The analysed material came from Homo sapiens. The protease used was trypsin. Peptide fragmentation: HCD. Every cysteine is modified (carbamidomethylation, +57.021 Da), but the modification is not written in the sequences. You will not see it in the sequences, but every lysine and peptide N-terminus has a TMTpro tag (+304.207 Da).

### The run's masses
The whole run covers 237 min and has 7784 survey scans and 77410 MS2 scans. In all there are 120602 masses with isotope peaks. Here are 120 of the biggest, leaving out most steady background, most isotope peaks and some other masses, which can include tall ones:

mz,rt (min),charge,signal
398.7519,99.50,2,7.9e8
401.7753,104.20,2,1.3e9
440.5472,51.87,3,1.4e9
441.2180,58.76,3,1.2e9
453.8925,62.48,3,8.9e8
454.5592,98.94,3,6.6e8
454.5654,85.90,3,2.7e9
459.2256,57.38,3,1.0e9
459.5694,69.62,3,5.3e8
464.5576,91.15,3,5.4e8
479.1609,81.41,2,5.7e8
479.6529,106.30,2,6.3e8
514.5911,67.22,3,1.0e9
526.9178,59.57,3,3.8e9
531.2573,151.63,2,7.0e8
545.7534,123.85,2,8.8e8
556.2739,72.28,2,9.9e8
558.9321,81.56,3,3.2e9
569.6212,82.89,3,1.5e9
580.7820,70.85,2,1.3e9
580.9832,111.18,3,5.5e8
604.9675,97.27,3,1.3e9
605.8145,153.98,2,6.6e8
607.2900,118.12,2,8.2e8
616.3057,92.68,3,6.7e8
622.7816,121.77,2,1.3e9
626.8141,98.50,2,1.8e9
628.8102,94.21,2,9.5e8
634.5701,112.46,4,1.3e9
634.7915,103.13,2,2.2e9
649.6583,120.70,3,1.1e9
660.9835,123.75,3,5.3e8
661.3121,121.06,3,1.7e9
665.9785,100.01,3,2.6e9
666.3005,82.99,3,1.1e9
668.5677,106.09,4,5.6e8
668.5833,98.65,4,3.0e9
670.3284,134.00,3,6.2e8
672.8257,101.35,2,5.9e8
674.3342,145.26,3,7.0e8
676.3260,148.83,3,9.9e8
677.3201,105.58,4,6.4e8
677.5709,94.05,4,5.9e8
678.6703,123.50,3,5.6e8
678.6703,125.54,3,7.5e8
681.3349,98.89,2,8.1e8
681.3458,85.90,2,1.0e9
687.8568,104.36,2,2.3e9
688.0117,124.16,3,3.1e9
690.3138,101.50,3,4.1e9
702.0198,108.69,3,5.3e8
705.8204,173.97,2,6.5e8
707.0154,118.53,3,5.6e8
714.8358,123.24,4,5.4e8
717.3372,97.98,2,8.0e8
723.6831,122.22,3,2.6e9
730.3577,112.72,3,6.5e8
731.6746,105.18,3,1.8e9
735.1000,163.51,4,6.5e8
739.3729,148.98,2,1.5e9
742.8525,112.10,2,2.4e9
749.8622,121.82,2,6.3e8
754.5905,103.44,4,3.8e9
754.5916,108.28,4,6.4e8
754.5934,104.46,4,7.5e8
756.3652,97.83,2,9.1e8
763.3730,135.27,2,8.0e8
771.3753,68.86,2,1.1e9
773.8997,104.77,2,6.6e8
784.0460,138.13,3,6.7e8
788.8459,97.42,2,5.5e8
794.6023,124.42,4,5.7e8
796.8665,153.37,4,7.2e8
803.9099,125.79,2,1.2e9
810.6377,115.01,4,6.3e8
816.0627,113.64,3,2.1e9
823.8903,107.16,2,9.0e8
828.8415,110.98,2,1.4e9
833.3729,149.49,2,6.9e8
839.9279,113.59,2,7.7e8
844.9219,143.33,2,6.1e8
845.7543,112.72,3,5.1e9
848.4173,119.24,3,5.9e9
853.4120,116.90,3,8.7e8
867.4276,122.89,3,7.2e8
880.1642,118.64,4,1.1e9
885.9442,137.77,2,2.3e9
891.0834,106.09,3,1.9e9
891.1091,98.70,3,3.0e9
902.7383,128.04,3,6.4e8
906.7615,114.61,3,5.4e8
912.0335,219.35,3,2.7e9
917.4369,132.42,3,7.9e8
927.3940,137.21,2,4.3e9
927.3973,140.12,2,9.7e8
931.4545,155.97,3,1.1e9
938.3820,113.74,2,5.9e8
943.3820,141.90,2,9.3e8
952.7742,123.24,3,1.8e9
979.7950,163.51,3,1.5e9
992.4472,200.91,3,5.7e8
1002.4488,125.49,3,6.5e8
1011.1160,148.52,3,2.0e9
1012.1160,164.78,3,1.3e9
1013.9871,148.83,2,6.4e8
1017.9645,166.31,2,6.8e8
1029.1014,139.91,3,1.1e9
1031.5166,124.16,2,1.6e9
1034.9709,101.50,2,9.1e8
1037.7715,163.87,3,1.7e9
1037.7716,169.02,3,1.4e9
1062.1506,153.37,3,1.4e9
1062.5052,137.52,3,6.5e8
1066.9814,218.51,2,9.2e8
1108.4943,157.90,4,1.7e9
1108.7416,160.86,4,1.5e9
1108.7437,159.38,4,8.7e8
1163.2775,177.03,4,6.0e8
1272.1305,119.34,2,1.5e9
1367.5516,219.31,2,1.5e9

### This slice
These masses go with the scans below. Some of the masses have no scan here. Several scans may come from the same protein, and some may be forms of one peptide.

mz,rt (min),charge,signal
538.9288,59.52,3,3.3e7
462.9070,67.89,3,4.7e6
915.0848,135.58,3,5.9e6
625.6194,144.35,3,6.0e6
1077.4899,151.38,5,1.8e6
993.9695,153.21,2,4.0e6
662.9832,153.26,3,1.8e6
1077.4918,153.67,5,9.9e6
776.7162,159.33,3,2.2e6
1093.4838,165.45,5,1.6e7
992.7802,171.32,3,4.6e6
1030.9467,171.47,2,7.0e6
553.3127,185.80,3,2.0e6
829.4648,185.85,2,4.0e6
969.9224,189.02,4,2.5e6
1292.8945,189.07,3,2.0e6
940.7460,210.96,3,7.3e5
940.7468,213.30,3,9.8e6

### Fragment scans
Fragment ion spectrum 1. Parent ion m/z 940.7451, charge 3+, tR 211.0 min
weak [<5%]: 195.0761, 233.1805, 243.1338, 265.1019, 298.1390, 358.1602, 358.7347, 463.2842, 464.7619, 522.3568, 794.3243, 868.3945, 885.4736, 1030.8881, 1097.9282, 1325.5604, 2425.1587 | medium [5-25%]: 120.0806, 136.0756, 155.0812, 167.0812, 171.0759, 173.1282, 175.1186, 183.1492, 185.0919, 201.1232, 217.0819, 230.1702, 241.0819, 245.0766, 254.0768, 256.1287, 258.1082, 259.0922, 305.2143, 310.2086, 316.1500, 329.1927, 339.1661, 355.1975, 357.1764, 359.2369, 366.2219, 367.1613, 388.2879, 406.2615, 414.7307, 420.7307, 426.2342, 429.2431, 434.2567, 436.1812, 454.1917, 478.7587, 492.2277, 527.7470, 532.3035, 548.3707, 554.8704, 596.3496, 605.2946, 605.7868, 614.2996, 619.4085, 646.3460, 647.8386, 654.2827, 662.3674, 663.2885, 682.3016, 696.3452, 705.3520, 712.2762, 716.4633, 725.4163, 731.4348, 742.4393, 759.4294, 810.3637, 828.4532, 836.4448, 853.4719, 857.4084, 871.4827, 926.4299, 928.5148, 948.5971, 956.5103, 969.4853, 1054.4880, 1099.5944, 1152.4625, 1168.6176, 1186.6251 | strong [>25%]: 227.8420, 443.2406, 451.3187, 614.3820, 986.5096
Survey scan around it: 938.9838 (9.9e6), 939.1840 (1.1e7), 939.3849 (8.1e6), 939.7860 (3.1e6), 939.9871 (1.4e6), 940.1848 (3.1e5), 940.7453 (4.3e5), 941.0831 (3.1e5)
Possible identities: {"TGS[Phospho]NIS[Phospho]GASS[Phospho]DISLDEQYK": "65%", "TGS[Phospho]NIS[Phospho]GAS[Phospho]SDISLDEQYK": "35%"}
The site of the modification is ambiguous.
Fragment matches (best match): immonium Y = 136.08; DIS-H2O internal = 298.14; tag ion = 305.21; DIS internal = 316.15; LDE internal = 358.16; b1 = 406.26; y1 = 451.32; b2 = 463.28; b3-H3PO4 = 532.30; y2 = 614.38; b4-H3PO4 = 646.35; y3-NH3 = 725.42; y3 = 742.44; b5-H3PO4 = 759.43; y4-H2O = 853.47; b5 = 857.41; y4 = 871.48; b6-H3PO4 = 926.43; y5-NH3 = 969.49; y5 = 986.51; b8-H3PO4 = 1054.49; y6 = 1099.59; b8 = 1152.46; y7-H2O = 1168.62; y7 = 1186.63

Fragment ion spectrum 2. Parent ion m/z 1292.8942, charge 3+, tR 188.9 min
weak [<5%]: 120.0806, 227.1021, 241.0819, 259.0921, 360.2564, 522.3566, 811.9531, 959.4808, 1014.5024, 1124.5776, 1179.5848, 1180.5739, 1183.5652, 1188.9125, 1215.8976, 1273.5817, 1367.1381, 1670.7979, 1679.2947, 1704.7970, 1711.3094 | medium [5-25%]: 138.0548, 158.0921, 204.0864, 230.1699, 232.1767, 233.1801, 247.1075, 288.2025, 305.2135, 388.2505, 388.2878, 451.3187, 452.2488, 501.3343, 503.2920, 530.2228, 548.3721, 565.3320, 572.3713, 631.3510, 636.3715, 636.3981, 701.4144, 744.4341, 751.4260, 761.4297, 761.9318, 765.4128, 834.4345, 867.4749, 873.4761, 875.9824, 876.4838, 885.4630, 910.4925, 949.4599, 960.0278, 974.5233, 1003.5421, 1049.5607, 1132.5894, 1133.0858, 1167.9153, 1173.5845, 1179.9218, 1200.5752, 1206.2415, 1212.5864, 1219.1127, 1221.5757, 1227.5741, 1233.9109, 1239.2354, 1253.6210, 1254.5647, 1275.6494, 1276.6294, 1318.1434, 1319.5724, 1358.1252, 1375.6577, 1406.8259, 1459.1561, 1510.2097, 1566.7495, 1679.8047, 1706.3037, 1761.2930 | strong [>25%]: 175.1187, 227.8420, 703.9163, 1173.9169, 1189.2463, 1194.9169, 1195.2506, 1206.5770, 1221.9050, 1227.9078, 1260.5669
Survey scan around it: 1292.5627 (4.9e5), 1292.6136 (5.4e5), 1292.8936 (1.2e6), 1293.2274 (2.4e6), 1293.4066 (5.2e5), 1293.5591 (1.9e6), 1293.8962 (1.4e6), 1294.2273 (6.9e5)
Possible identities: {"M[Oxidation]LAES[Phospho]DES[Phospho]GDEESVS[Phospho]QTDKTELQNTLR": "90%"}
Fragment matches: y1-NH3 = 158.09; y1 = 175.12; y2 = 288.20; tag ion = 305.21; b1 = 452.25; b2-CH4SO = 501.33; y4 = 503.29; b2 = 565.33; b3-CH4SO = 572.37; y5 = 631.35; b3 = 636.37; b4-CH4SO = 701.41; y9++ = 703.92; y6 = 744.43; y10++ = 761.43; y10++ 13C = 761.93; b4 = 765.41; y11++ = 811.95; b5-H3PO4 = 834.43; y12-NH3++ = 867.47; y7 = 873.48; y12++ = 875.98; y12++ 13C = 876.48; y13-H3PO4++ = 910.49; b6-H3PO4 = 949.46; y13++ = 959.48; y14-H3PO4++ = 960.03; y8 = 974.52; y15-H3PO4++ = 1003.54; y17-H3PO4++ = 1132.59; y17-H3PO4++ 13C = 1133.09; y9 = 1406.83

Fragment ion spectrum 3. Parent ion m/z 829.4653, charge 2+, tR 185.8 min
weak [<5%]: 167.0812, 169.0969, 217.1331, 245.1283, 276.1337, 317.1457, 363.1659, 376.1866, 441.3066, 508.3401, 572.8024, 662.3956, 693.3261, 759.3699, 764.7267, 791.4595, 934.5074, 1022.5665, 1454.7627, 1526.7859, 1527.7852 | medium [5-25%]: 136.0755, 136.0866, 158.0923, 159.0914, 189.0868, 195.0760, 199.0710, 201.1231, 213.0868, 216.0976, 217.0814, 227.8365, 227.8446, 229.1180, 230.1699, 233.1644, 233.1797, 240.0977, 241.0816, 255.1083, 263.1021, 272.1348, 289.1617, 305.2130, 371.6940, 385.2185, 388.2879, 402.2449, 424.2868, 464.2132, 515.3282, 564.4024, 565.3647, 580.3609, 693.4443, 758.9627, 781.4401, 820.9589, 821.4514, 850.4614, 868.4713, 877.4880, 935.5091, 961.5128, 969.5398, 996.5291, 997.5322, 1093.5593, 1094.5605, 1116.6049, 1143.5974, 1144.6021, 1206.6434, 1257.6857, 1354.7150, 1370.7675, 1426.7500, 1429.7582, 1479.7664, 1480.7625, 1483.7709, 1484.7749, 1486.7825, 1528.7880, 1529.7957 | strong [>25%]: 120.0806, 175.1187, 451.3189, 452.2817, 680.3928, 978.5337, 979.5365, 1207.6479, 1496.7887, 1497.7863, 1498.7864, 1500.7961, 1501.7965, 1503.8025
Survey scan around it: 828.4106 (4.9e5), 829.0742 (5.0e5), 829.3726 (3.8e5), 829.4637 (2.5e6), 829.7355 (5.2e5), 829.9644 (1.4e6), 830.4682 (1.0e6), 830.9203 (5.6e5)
Possible identities: {"FIDTSQFILNR": "99%"}
Fragment matches: immonium F = 120.08; y1-NH3 = 158.09; y1 = 175.12; y2-NH3 = 272.13; y2 = 289.16; tag ion = 305.21; TSQ internal = 317.15; SQF internal = 363.17; y3-NH3 = 385.22; y3 = 402.24; a1 = 424.29; b1 = 452.28; TSQF internal = 464.21; y4 = 515.33; b2 = 565.36; y5 = 662.40; b3 = 680.39; b4 = 781.44; b5-H2O = 850.46; b5 = 868.47; y7 = 877.49; y8-NH3 = 961.51; y8 = 978.53; b6 = 996.53; y9 = 1093.56; b7 = 1143.60; y10 = 1206.64

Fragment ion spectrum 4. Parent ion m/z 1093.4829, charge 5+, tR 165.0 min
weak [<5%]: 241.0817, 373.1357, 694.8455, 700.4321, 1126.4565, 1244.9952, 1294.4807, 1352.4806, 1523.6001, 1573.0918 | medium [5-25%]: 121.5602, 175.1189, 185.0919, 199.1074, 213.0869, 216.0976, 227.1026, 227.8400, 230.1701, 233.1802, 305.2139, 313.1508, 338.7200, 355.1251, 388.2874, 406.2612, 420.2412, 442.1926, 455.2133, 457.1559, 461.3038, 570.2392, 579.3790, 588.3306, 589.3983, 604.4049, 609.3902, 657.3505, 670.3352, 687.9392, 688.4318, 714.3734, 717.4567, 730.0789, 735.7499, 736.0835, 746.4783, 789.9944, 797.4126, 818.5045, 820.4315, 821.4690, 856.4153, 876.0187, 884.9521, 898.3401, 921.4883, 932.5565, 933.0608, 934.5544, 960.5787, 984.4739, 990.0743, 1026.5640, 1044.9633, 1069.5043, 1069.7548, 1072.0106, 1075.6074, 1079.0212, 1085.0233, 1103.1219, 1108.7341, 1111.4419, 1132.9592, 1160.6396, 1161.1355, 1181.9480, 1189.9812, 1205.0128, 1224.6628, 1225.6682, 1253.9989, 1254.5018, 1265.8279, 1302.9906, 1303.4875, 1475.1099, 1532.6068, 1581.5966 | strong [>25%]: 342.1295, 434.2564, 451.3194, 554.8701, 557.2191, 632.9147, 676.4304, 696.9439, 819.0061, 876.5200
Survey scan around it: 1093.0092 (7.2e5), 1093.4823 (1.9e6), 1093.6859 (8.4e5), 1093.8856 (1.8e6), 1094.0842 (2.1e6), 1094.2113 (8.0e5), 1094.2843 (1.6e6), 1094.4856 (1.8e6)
Possible identities: {"EPGS[Phospho]GTES[Phospho]DTS[Phospho]PDFHNQENEPSQEDPEDLDGSVQGVKPQK": "25%", "EPGS[Phospho]GT[Phospho]ESDTS[Phospho]PDFHNQENEPSQEDPEDLDGSVQGVKPQK": "25%", "EPGS[Phospho]GTESDT[Phospho]S[Phospho]PDFHNQENEPSQEDPEDLDGSVQGVKPQK": "15%", "EPGS[Phospho]GT[Phospho]ES[Phospho]DTSPDFHNQENEPSQEDPEDLDGSVQGVKPQK": "5%"}
The site of the modification is ambiguous.
Fragment matches (best match): PS internal = 185.09; EP-CO internal = 199.11; PD internal = 213.09; SQ internal = 216.10; EP internal = 227.10; tag ion = 305.21; PSQ internal = 313.15; y3++ = 338.72; EDP internal = 342.13; ENE-H2O internal = 355.13; ENE internal = 373.14; a1 = 406.26; b1 = 434.26; EPSQ internal = 442.19; y1 = 451.32; PEDL internal = 455.21; DPED internal = 457.16; y4++ = 554.87; PSQED internal = 557.22; PEDLD internal = 570.24; y2 = 579.38; b3 = 588.33; GVK internal = 589.40; y5++ = 604.40; y6++ = 632.91; b4-H3PO4 = 657.35; y3 = 676.43; y7-NH3++ = 688.43; y7++ = 696.94; b5-H3PO4 = 714.37; QGVK internal = 717.46; y15+++ = 735.75; y15+++ 13C = 736.08; y8++ = 746.48; y9++ = 789.99; y10++ = 818.50; y10++ 13C = 819.01; y11++ = 876.02; y11++ 13C = 876.52; y12++ = 932.56; y12++ 13C = 933.06; y13++ = 990.07; y15++ = 1103.12; y4 = 1108.73; y16++ = 1160.64; y16++ 13C = 1161.14; b20-H3PO4++ = 1302.99; b20-H3PO4++ 13C = 1303.49

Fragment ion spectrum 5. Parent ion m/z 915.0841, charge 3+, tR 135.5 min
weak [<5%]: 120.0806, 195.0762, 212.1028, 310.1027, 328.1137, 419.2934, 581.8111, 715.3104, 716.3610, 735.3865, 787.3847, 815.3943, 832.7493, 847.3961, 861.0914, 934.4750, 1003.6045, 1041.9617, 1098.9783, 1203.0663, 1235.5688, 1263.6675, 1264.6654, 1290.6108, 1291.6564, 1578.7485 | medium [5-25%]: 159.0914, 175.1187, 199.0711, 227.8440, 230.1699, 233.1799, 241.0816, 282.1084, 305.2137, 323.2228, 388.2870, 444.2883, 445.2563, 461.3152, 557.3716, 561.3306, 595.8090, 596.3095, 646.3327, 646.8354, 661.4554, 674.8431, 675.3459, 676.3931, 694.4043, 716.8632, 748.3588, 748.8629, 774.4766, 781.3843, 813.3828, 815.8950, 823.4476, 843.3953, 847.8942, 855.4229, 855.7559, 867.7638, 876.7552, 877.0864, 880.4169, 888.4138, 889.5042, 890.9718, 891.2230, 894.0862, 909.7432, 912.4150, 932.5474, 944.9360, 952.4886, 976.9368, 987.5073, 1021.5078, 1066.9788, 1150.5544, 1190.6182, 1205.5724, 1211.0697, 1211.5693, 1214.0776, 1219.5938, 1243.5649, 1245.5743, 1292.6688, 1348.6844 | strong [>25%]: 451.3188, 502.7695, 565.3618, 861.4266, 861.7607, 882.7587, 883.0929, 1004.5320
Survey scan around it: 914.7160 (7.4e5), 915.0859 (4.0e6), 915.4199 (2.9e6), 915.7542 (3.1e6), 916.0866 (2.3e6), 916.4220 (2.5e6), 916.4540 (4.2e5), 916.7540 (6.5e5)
Possible identities: {"RLAEDDWTGM[Oxidation]ES[Phospho]EEENK": "99%"}
Fragment matches: immonium W = 159.09; tag ion = 305.21; b3++ = 323.22; b5++ = 445.26; y1 = 451.32; b1 = 461.32; b6++ = 502.77; b2-NH3 = 557.37; y2 = 565.36; b7++ = 595.81; b7++ 13C = 596.31; b8++ = 646.33; b8++ 13C = 646.84; b9++ = 674.84; b9++ 13C = 675.35; y3-H2O = 676.39; y3 = 694.40; b10++ = 748.36; b4 = 774.48; y4 = 823.45; b12-H3PO4++ = 847.40; b12-H3PO4++ 13C = 847.89; b5 = 889.50; y5-H2O = 934.48; y5 = 952.49; b6-NH3 = 987.51; b6 = 1004.53; y6-H3PO4 = 1021.51; y7-H3PO4 = 1150.55; b7 = 1190.62; a8 = 1263.67; a8 13C = 1264.67; b8 = 1291.66; b8 13C = 1292.67; b9 = 1348.68

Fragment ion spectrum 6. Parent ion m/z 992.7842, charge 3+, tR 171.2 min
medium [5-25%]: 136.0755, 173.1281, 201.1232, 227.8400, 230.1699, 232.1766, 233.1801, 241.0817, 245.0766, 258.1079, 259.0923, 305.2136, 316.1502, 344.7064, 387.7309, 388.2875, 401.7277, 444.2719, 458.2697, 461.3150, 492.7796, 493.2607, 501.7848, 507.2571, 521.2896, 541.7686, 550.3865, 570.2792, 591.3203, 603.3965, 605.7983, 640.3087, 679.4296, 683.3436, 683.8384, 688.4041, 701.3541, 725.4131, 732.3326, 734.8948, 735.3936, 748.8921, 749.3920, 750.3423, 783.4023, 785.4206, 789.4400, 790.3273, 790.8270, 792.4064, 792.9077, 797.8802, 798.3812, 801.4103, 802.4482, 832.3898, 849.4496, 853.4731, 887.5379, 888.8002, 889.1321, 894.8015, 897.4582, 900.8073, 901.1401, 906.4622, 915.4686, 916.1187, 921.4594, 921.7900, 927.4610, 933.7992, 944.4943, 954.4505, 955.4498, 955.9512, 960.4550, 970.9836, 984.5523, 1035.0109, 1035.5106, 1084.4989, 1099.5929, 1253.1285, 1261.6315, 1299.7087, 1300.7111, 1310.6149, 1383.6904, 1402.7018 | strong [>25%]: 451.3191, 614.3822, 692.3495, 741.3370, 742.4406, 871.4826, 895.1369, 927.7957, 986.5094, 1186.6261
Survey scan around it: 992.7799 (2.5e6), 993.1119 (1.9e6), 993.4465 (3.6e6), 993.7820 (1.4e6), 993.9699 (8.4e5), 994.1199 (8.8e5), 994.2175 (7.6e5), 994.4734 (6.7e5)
Possible identities: {"RTGS[Phospho]NIS[Phospho]GASS[Phospho]DISLDEQYK": "40%", "RTGS[Phospho]NIS[Phospho]GAS[Phospho]SDISLDEQYK": "35%", "RT[Phospho]GSNIS[Phospho]GASS[Phospho]DISLDEQYK": "10%", "RT[Phospho]GSNIS[Phospho]GAS[Phospho]SDISLDEQYK": "10%"}
The site of the modification is ambiguous.
Fragment matches (best match): immonium Y = 136.08; tag ion = 305.21; DIS internal = 316.15; b4-H3PO4++ = 344.71; b5-H3PO4++ = 401.73; y1 = 451.32; b6-H3PO4++ = 458.27; b1 = 461.32; b6++ = 507.26; b7-H3PO4++ = 541.77; b8-H3PO4++ = 570.28; b9-H3PO4++ = 605.80; y2 = 614.38; b4-H3PO4 = 688.40; y3-NH3 = 725.41; y3 = 742.44; b12-H3PO4++ = 790.33; b12-H3PO4++ 13C = 790.83; b5-H3PO4 = 802.45; y4-H2O = 853.47; y4 = 871.48; y5 = 986.51; y6 = 1099.59; y7 = 1186.63; y8 = 1299.71; y8 13C = 1300.71

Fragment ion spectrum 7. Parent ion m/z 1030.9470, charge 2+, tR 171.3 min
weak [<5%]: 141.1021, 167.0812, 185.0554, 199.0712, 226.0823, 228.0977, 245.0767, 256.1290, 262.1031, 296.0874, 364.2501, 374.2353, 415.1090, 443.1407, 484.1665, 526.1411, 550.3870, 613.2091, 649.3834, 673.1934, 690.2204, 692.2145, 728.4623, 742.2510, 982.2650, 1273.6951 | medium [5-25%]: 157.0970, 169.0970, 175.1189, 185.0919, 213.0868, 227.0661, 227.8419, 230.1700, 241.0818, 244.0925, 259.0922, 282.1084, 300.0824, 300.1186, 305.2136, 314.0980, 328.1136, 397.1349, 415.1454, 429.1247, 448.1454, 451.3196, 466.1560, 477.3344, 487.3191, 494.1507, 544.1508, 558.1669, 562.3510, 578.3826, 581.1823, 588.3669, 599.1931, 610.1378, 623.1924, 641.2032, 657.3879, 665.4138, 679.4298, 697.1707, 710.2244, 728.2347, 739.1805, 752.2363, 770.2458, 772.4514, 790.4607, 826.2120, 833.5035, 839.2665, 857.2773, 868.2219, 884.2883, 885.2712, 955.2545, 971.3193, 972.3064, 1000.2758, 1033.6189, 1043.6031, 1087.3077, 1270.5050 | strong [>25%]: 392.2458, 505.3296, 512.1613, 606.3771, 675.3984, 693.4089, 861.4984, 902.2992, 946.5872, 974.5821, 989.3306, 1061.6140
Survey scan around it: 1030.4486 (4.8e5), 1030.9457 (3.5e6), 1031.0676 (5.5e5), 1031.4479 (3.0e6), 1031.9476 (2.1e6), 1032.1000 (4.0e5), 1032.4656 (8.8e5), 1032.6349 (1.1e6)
Possible identities: {"SLTSPAISPDDS[Phospho]DEEN": "99%"}
Fragment matches: PA-CO internal = 141.10; SP-CO internal = 157.10; SP-H2O internal = 167.08; PA internal = 169.10; SP internal = 185.09; PD internal = 213.09; EE-H2O internal = 241.08; y2-H2O = 244.09; y2-NH3 = 245.08; SPA internal = 256.13; EE internal = 259.09; y2 = 262.10; SPD-H2O internal = 282.11; SPD internal = 300.12; tag ion = 305.21; PDD internal = 328.11; a1 = 364.25; b1 = 392.25; SPDD internal = 415.15; a2 = 477.33; b2-H2O = 487.32; b2 = 505.33; a3 = 578.38; b3-H2O = 588.37; b3 = 606.38; PDDS[Phospho]D internal = 610.14; a4 = 665.41; b4-H2O = 675.40; y6-H3PO4 = 690.22; b4 = 693.41; PDDS[Phospho]DE internal = 739.18; b5-H2O = 772.45; b5 = 790.46; a6 = 833.50; b6 = 861.50; y8-H3PO4 = 902.30; a7 = 946.59; b7 = 974.58; y8-H2O = 982.27; y9-H3PO4 = 989.33; y8 = 1000.28; a8 = 1033.62; b8-H2O = 1043.60; b8 = 1061.61; y9 = 1087.31; y12-H3PO4 = 1270.51; b10 = 1273.70

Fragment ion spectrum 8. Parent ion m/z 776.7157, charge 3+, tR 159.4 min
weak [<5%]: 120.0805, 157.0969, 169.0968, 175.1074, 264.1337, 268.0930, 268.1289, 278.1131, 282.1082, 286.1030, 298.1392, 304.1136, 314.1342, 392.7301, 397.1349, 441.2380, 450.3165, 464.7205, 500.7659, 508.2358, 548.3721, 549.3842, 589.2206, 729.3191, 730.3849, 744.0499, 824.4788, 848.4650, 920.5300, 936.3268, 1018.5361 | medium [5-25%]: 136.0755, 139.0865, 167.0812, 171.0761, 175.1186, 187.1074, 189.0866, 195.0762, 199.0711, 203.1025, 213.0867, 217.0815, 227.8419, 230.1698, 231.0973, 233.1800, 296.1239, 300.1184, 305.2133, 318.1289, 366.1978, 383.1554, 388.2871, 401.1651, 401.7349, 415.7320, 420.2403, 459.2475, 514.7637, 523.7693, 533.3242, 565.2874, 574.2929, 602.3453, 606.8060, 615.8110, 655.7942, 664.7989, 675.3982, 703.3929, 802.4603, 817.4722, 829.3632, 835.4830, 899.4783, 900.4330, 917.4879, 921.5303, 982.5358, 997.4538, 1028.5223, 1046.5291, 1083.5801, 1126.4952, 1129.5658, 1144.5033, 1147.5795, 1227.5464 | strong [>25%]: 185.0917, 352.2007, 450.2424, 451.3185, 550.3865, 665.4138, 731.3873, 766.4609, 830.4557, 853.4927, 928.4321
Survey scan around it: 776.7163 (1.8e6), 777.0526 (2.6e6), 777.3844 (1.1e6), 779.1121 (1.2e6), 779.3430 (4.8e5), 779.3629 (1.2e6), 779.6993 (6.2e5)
Possible identities: {"DLS[Phospho]EVSETTESTDVK": "99%"}
Fragment matches: VS-H2O internal = 169.10; ST-H2O internal = 171.08; TT-CO internal = 175.11; TT-H2O internal = 185.09; VS internal = 187.11; ST internal = 189.09; SE-H2O internal = 199.07; TT internal = 203.10; ET-H2O internal = 213.09; SE internal = 217.08; ET internal = 231.10; STD-H2O internal = 286.10; SET-H2O internal = 300.12; STD internal = 304.11; tag ion = 305.21; SET internal = 318.13; b1 = 420.24; y1 = 451.32; b2 = 533.32; y2 = 550.39; b3-H3PO4 = 602.35; y3 = 665.41; b4-H3PO4 = 731.39; p-H3PO4+++ = 744.05; y4 = 766.46; b4 = 829.36; b5-H3PO4 = 830.46; y5-H2O = 835.48; y5 = 853.49; a5 = 900.43; b6-H3PO4 = 917.49; b5 = 928.43; y6 = 982.54; b6-H2O = 997.45; b7-H3PO4 = 1046.53; y7 = 1083.58; b7-H2O = 1126.50; b7 = 1144.50; b8-H3PO4 = 1147.58; b8-H2O = 1227.55

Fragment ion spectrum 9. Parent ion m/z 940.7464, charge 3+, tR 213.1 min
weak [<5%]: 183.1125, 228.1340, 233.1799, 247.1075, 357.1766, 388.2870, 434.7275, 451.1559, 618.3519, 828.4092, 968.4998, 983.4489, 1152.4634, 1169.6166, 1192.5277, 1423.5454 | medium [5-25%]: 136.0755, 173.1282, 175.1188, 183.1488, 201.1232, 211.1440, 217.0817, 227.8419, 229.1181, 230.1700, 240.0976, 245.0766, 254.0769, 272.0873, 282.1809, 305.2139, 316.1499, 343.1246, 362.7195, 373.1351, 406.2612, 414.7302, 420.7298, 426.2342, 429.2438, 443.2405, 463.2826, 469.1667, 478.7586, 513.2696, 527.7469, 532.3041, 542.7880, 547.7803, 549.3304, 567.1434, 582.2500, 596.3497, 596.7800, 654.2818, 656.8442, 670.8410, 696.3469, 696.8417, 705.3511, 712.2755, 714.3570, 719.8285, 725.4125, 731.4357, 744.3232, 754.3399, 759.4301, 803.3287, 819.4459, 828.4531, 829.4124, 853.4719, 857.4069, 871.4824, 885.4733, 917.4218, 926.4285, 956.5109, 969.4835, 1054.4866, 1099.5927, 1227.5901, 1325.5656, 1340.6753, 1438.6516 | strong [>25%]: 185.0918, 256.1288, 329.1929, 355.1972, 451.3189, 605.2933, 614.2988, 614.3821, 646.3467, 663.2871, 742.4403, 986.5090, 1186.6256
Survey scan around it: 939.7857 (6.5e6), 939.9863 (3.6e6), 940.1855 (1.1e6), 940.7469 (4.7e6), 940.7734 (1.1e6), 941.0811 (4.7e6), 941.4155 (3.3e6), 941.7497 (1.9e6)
Possible identities: {"TGS[Phospho]NIS[Phospho]GASS[Phospho]DISLDEQYK": "55%", "TGS[Phospho]NIS[Phospho]GAS[Phospho]SDISLDEQYK": "45%"}
The site of the modification is ambiguous.
Fragment matches (best match): immonium Y = 136.08; tag ion = 305.21; DIS internal = 316.15; DEQ internal = 373.14; b1 = 406.26; y1 = 451.32; b2 = 463.28; b3-H3PO4 = 532.30; y2 = 614.38; b4-H3PO4 = 646.35; y3-NH3 = 725.41; y3 = 742.44; b4 = 744.32; b5-H3PO4 = 759.43; a5 = 829.41; y4-H2O = 853.47; b5 = 857.41; y4 = 871.48; b6-H3PO4 = 926.43; y5-H2O = 968.50; y5-NH3 = 969.48; b7-H3PO4 = 983.45; y5 = 986.51; b8-H3PO4 = 1054.49; y6 = 1099.59; b8 = 1152.46; y7 = 1186.63; b11-H3PO4 = 1423.55

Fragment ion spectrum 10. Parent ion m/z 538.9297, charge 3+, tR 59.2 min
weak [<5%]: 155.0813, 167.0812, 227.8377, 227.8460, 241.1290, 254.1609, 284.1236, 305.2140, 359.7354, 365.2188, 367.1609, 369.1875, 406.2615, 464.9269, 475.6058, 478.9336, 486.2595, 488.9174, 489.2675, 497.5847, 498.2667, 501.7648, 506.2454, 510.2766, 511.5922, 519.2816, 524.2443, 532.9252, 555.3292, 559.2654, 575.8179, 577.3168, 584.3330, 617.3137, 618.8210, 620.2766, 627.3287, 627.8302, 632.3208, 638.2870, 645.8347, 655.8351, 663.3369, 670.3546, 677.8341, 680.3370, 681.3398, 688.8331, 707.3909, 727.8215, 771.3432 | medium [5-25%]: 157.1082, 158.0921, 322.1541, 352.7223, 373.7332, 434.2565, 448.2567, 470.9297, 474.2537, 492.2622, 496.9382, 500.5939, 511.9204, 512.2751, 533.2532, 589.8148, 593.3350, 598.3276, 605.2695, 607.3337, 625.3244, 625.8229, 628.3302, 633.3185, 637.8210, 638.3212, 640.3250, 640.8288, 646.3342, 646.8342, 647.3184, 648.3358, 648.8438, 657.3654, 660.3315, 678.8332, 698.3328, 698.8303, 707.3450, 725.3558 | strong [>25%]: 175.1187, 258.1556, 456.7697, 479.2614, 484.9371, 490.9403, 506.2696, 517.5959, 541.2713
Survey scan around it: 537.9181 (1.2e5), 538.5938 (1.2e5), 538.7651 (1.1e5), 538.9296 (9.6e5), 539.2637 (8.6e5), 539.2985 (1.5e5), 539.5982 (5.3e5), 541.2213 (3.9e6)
Possible identities: {"ERRPS[Phospho]PGEM[Oxidation]R": "35%"}
Fragment matches: y1-H2O = 157.11; y1-NH3 = 158.09; y1 = 175.12; y2-CH4SO = 258.16; PGE internal = 284.12; tag ion = 305.21; y2 = 322.15; b3-NH3++ = 365.22; b3++ = 373.73; a1 = 406.26; b1 = 434.26; b5-H3PO4++ = 456.77; p-H3PO4+++ = 506.27; p-CH4SO+++ = 517.60; p-H2O+++ = 532.93; p-NH3+++ = 533.25; y5-CH4SO = 541.27; b8-H3PO4++ = 598.33; y5 = 605.27; b8++ = 647.32; y7-H3PO4 = 771.34

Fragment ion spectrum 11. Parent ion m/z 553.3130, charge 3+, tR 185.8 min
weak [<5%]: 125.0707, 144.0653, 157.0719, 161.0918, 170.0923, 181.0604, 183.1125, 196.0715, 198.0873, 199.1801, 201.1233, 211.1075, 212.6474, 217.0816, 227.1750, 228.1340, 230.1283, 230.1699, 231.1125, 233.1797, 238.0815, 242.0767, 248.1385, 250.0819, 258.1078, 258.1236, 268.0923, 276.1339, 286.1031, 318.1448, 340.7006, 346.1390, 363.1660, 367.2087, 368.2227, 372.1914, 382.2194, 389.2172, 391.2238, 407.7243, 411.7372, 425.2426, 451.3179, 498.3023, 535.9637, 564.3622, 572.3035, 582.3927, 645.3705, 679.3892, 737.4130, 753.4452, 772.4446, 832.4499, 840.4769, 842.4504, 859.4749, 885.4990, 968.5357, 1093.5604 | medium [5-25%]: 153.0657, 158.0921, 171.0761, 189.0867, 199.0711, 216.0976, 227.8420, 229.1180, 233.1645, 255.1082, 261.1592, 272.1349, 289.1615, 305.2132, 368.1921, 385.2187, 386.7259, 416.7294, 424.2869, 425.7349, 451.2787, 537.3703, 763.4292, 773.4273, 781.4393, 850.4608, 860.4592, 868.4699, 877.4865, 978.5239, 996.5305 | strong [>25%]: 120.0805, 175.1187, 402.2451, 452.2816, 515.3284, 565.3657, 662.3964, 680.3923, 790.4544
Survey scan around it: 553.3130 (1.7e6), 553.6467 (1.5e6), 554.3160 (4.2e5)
The same neutral mass as scan 3, at another charge and at about the same time. Recurring here: scan 3's b6, y1, y2, y3, y4, y5, y7 and y9.
Possible identities: {"FIDTSQFILNR": "99%"}
Fragment matches: immonium F = 120.08; y1-NH3 = 158.09; TS-CO internal = 161.09; TS-H2O internal = 171.08; y1 = 175.12; TS internal = 189.09; SQ-H2O internal = 198.09; DT-H2O internal = 199.07; IL-CO internal = 199.18; ID-CO internal = 201.12; SQ internal = 216.10; DT internal = 217.08; IL internal = 227.18; LN internal = 228.13; ID internal = 229.12; FI-CO internal = 233.16; QF-CO internal = 248.14; FI internal = 261.16; y2-NH3 = 272.13; QF internal = 276.13; y2 = 289.16; tag ion = 305.21; SQF internal = 363.17; y3-NH3 = 385.22; QFI internal = 389.22; y3 = 402.25; a1 = 424.29; b1 = 452.28; y4-NH3 = 498.30; y4 = 515.33; a2 = 537.37; b2 = 565.37; y5-NH3 = 645.37; y5 = 662.40; b3 = 680.39; a4 = 753.45; b4-H2O = 763.43; y6-NH3 = 773.43; b4 = 781.44; y6 = 790.45; a5 = 840.48; b5-H2O = 850.46; y7-H2O = 859.47; y7-NH3 = 860.46; b5 = 868.47; y7 = 877.49; a6 = 968.54; b6 = 996.53; y9 = 1093.56

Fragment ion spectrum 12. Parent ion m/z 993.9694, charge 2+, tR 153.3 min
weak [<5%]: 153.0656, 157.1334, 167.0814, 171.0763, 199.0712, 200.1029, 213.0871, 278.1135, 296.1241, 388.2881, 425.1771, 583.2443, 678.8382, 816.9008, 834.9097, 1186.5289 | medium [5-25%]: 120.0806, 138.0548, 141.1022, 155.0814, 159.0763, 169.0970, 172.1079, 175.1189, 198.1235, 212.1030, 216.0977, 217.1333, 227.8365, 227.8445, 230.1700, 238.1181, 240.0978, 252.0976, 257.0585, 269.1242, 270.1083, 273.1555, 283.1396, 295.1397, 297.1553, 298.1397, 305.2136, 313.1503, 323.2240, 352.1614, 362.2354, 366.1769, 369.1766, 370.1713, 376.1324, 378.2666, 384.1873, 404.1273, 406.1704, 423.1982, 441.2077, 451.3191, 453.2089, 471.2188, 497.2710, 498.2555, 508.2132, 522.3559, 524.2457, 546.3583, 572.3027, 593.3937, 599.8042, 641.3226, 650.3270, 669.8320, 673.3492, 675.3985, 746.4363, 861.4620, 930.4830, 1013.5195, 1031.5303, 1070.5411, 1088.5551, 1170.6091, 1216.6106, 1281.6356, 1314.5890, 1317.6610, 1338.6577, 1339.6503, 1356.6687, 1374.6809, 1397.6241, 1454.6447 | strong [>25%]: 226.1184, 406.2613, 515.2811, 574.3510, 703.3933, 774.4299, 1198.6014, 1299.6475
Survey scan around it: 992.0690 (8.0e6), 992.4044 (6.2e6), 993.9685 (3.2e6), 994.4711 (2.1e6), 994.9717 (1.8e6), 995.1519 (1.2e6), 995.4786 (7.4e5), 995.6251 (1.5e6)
Possible identities: {"TPAEASS[Phospho]TGQTGPQSAL": "85%", "TPAEASST[Phospho]GQTGPQSAL": "10%"}
The site of the modification is ambiguous.
Fragment matches (best match): GPQ internal = 283.14; PQS-H2O internal = 295.14; PAE internal = 298.14; tag ion = 305.21; PQS internal = 313.15; PAEA internal = 369.18; GPQS internal = 370.17; a1 = 378.27; QTGP internal = 384.19; b1 = 406.26; y5-H2O = 497.27; y5-NH3 = 498.26; y5 = 515.28; a3 = 546.36; y6 = 572.30; b3 = 574.35; y7 = 673.35; a4 = 675.40; b4 = 703.39; a5 = 746.44; b5 = 774.43; b6 = 861.46; b7-H3PO4 = 930.48; b8-H3PO4 = 1031.53; b9-H3PO4 = 1088.56; b9 = 1186.53; b10-H3PO4 = 1216.61; b10 = 1314.59; b11-H3PO4 = 1317.66; b12-H3PO4 = 1374.68; b11-H2O = 1397.62; b12-H2O = 1454.64

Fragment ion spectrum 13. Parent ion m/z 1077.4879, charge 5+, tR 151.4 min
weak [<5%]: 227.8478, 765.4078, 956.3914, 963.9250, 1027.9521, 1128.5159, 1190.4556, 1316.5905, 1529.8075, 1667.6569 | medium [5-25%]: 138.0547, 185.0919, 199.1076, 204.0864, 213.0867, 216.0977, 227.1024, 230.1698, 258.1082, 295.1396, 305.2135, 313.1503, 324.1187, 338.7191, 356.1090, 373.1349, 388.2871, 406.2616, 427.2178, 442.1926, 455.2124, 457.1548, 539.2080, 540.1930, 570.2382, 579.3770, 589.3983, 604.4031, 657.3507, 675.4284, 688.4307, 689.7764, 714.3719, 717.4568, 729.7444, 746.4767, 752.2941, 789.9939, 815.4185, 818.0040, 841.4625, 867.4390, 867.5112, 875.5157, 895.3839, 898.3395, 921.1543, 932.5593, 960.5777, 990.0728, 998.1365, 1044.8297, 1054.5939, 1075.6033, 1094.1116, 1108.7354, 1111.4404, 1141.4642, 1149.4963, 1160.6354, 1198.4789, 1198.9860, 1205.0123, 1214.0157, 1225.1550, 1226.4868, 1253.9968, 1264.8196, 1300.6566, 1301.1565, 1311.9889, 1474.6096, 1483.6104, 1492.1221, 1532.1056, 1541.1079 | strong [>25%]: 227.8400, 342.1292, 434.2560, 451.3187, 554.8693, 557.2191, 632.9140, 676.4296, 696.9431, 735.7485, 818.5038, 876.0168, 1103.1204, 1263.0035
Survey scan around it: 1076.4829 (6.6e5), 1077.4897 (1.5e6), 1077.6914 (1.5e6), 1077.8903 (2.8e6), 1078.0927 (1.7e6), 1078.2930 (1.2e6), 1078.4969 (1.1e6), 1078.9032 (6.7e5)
Possible identities: {"EPGS[Phospho]GTESDTS[Phospho]PDFHNQENEPSQEDPEDLDGSVQGVKPQK": "45%", "EPGS[Phospho]GTES[Phospho]DTSPDFHNQENEPSQEDPEDLDGSVQGVKPQK": "40%"}
The site of the modification is ambiguous.
Fragment matches (best match): PS internal = 185.09; EP-CO internal = 199.11; PD internal = 213.09; SQ internal = 216.10; EP internal = 227.10; QE internal = 258.11; PSQ-H2O internal = 295.14; tag ion = 305.21; PSQ internal = 313.15; EDP-H2O internal = 324.12; y3++ = 338.72; EDP internal = 342.13; ENE internal = 373.13; a1 = 406.26; b1 = 434.26; EPSQ internal = 442.19; y1 = 451.32; PEDL internal = 455.21; DPED internal = 457.15; y4++ = 554.87; PSQED internal = 557.22; PEDLD internal = 570.24; y2 = 579.38; GVK internal = 589.40; y5++ = 604.40; y6++ = 632.91; b4-H3PO4 = 657.35; y3 = 676.43; y7-NH3++ = 688.43; y7++ = 696.94; b5-H3PO4 = 714.37; QGVK internal = 717.46; y15+++ = 735.75; y8++ = 746.48; y9++ = 789.99; b6-H3PO4 = 815.42; y10++ = 818.50; y11-NH3++ = 867.51; y11++ = 876.02; b6-H2O = 895.38; y20+++ = 921.15; y12++ = 932.56; y13++ = 990.07; y14++ = 1054.59; y15-H2O++ = 1094.11; y15++ = 1103.12; y4 = 1108.74; b18-H3PO4++ = 1141.46; y16++ = 1160.64; b18++ = 1190.46; b19-H3PO4++ = 1198.48; b19-H3PO4++ 13C = 1198.99; y17++ = 1225.16; b9-H2O = 1226.49; b20-H3PO4++ = 1263.00; y6 = 1264.82; b20++ = 1311.99; b25-H3PO4++ = 1541.11

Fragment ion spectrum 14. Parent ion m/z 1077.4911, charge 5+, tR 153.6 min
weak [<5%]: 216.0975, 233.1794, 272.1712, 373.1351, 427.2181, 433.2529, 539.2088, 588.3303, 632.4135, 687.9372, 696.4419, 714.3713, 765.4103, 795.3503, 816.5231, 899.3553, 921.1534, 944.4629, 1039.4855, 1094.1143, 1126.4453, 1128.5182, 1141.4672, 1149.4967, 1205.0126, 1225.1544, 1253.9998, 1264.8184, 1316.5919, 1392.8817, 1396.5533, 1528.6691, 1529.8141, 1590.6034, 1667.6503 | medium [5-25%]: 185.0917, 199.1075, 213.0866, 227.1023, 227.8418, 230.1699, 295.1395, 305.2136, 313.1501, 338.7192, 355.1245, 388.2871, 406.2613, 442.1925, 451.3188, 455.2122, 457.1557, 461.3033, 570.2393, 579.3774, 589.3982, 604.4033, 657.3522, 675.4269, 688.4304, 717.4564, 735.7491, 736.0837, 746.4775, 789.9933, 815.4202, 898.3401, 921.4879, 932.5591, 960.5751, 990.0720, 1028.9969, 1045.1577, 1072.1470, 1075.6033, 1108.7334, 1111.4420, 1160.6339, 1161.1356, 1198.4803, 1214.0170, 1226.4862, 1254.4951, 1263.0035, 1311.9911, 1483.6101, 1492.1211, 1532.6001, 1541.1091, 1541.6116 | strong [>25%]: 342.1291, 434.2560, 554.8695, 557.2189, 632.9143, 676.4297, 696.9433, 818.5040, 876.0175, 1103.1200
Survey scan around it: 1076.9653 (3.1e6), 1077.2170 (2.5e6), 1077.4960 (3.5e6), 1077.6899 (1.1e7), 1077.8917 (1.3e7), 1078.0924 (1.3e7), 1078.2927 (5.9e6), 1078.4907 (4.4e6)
Possible identities: {"EPGS[Phospho]GTES[Phospho]DTSPDFHNQENEPSQEDPEDLDGSVQGVKPQK": "35%", "EPGS[Phospho]GTESDTS[Phospho]PDFHNQENEPSQEDPEDLDGSVQGVKPQK": "35%", "EPGSGT[Phospho]ES[Phospho]DTSPDFHNQENEPSQEDPEDLDGSVQGVKPQK": "10%", "EPGSGT[Phospho]ESDTS[Phospho]PDFHNQENEPSQEDPEDLDGSVQGVKPQK": "10%"}
The site of the modification is ambiguous.
Fragment matches (best match): SP internal = 185.09; EP-CO internal = 199.11; PD internal = 213.09; SQ internal = 216.10; EP internal = 227.10; PSQ-H2O internal = 295.14; tag ion = 305.21; PSQ internal = 313.15; y3++ = 338.72; EDP internal = 342.13; ENE-H2O internal = 355.12; ENE internal = 373.14; a1 = 406.26; b1 = 434.26; EPSQ internal = 442.19; y1 = 451.32; PEDL internal = 455.21; DPED internal = 457.16; y4++ = 554.87; PSQED internal = 557.22; PEDLD internal = 570.24; y2 = 579.38; b3 = 588.33; GVK internal = 589.40; y5++ = 604.40; y6++ = 632.91; b4-H3PO4 = 657.35; y3 = 676.43; y7-NH3++ = 688.43; y7++ = 696.94; b5-H3PO4 = 714.37; QGVK internal = 717.46; y15+++ = 735.75; y15+++ 13C = 736.08; y8++ = 746.48; y9++ = 789.99; b6-H3PO4 = 815.42; y10++ = 818.50; y11++ = 876.02; y20+++ = 921.15; y20+++ 13C = 921.49; y12++ = 932.56; b7-H3PO4 = 944.46; y13++ = 990.07; y15-H2O++ = 1094.11; y15++ = 1103.12; y4 = 1108.73; b18-H3PO4++ = 1141.47; y16++ = 1160.63; y16++ 13C = 1161.14; b19-H3PO4++ = 1198.48; y17++ = 1225.15; b9-H3PO4 = 1226.49; b20-H3PO4++ = 1263.00; y6 = 1264.82; b20++ = 1311.99; y7 = 1392.88; b24-H3PO4++ = 1483.61; b25-H3PO4++ = 1541.11; b25-H3PO4++ 13C = 1541.61

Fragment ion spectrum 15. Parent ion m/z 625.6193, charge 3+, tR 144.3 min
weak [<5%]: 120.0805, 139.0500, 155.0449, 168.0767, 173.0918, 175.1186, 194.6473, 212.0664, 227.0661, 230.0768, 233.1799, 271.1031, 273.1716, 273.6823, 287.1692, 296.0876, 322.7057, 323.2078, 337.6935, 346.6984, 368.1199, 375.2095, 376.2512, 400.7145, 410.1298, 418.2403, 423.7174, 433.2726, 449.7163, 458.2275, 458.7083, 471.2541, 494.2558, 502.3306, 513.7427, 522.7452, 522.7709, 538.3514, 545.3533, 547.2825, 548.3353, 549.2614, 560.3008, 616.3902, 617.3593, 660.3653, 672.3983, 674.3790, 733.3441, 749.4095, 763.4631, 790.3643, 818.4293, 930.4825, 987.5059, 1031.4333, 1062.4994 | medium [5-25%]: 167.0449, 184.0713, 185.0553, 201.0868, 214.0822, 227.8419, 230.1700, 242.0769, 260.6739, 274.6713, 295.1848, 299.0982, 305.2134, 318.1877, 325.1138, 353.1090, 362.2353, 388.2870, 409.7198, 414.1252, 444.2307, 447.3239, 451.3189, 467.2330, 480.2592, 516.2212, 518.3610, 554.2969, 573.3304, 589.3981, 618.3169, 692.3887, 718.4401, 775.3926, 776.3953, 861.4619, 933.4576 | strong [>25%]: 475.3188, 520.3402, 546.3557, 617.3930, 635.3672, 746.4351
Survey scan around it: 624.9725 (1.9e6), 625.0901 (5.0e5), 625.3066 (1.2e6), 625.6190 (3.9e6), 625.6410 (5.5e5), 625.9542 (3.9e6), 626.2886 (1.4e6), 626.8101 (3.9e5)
Possible identities: {"GLAAEDS[Phospho]GGDS[Phospho]K": "99%"}
Fragment matches: AE-CO internal = 173.09; AE internal = 201.09; GGD internal = 230.08; y2-H3PO4++ = 260.67; tag ion = 305.21; y3-H3PO4++ = 318.19; y4-H3PO4++ = 346.70; b1 = 362.24; y5-H3PO4++ = 375.21; a2 = 447.32; y1 = 451.32; y6-H3PO4++ = 458.71; b2 = 475.32; y7-H3PO4++ = 516.22; a3 = 518.36; y2-H3PO4 = 520.34; b3 = 546.36; a4 = 589.40; b4 = 617.39; y2 = 618.32; y3-H3PO4 = 635.37; y4-H3PO4 = 692.39; a5 = 718.44; y3 = 733.34; b5 = 746.44; y5-H3PO4 = 749.41; y4 = 790.36; b6 = 861.46; b7-H3PO4 = 930.48; b8-H3PO4 = 987.51; y7-H3PO4 = 1031.43

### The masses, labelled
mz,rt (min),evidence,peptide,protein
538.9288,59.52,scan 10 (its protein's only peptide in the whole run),ERRPS[Phospho]PGEM[Oxidation]R (only a guess),"PPP1R18, if the peptide is right (rests on one peptide)"
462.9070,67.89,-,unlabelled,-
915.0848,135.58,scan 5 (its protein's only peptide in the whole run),RLAEDDWTGM[Oxidation]ES[Phospho]EEENK,SNUPN (rests on one peptide)
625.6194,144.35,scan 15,GLAAEDS[Phospho]GGDS[Phospho]K,NAA10
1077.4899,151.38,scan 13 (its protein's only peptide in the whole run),EPGS[Phospho]GTESDTS[Phospho]PDFHNQENEPSQEDPEDLDGSVQGVKPQK (site uncertain),MEAF6 (rests on one peptide)
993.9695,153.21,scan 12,TPAEASS[Phospho]TGQTGPQSAL (site uncertain),MRPS18B
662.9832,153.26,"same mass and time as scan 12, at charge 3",TPAEASS[Phospho]TGQTGPQSAL (site uncertain),MRPS18B
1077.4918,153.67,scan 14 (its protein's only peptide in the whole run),EPGS[Phospho]GTES[Phospho]DTSPDFHNQENEPSQEDPEDLDGSVQGVKPQK (site uncertain),MEAF6 (rests on one peptide)
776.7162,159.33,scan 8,DLS[Phospho]EVSETTESTDVK,NAA10
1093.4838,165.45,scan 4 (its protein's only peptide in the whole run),EPGS[Phospho]GTES[Phospho]DTS[Phospho]PDFHNQENEPSQEDPEDLDGSVQGVKPQK (only a guess),"MEAF6, if the peptide is right (rests on one peptide)"
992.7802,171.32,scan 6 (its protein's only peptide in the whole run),RTGS[Phospho]NIS[Phospho]GASS[Phospho]DISLDEQYK (site uncertain),OSBP (rests on one peptide)
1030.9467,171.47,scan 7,SLTSPAISPDDS[Phospho]DEEN,POLR2A
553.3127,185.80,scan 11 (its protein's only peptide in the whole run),FIDTSQFILNR,TIMM8A (rests on one peptide)
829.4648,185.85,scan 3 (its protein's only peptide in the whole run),FIDTSQFILNR,TIMM8A (rests on one peptide)
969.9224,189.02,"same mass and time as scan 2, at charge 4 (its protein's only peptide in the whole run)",M[Oxidation]LAES[Phospho]DES[Phospho]GDEESVS[Phospho]QTDKTELQNTLR,OSBP (rests on one peptide)
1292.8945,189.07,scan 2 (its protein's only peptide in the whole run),M[Oxidation]LAES[Phospho]DES[Phospho]GDEESVS[Phospho]QTDKTELQNTLR,OSBP (rests on one peptide)
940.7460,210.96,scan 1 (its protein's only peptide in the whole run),TGS[Phospho]NIS[Phospho]GASS[Phospho]DISLDEQYK (site uncertain),OSBP (rests on one peptide)
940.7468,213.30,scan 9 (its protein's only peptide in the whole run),TGS[Phospho]NIS[Phospho]GASS[Phospho]DISLDEQYK (site uncertain),OSBP (rests on one peptide)

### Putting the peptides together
- Scans 1, 2, 6 and 9: 3 peptides of Oxysterol-binding protein 1 (OSBP, P22059). These scans cover residues 186-212 and 376-395 of its 807 residues.
- Scans 8 and 15: 2 peptides of N-alpha-acetyltransferase 10 (NAA10, P41227). These scans cover residues 199-225 of its 235 residues.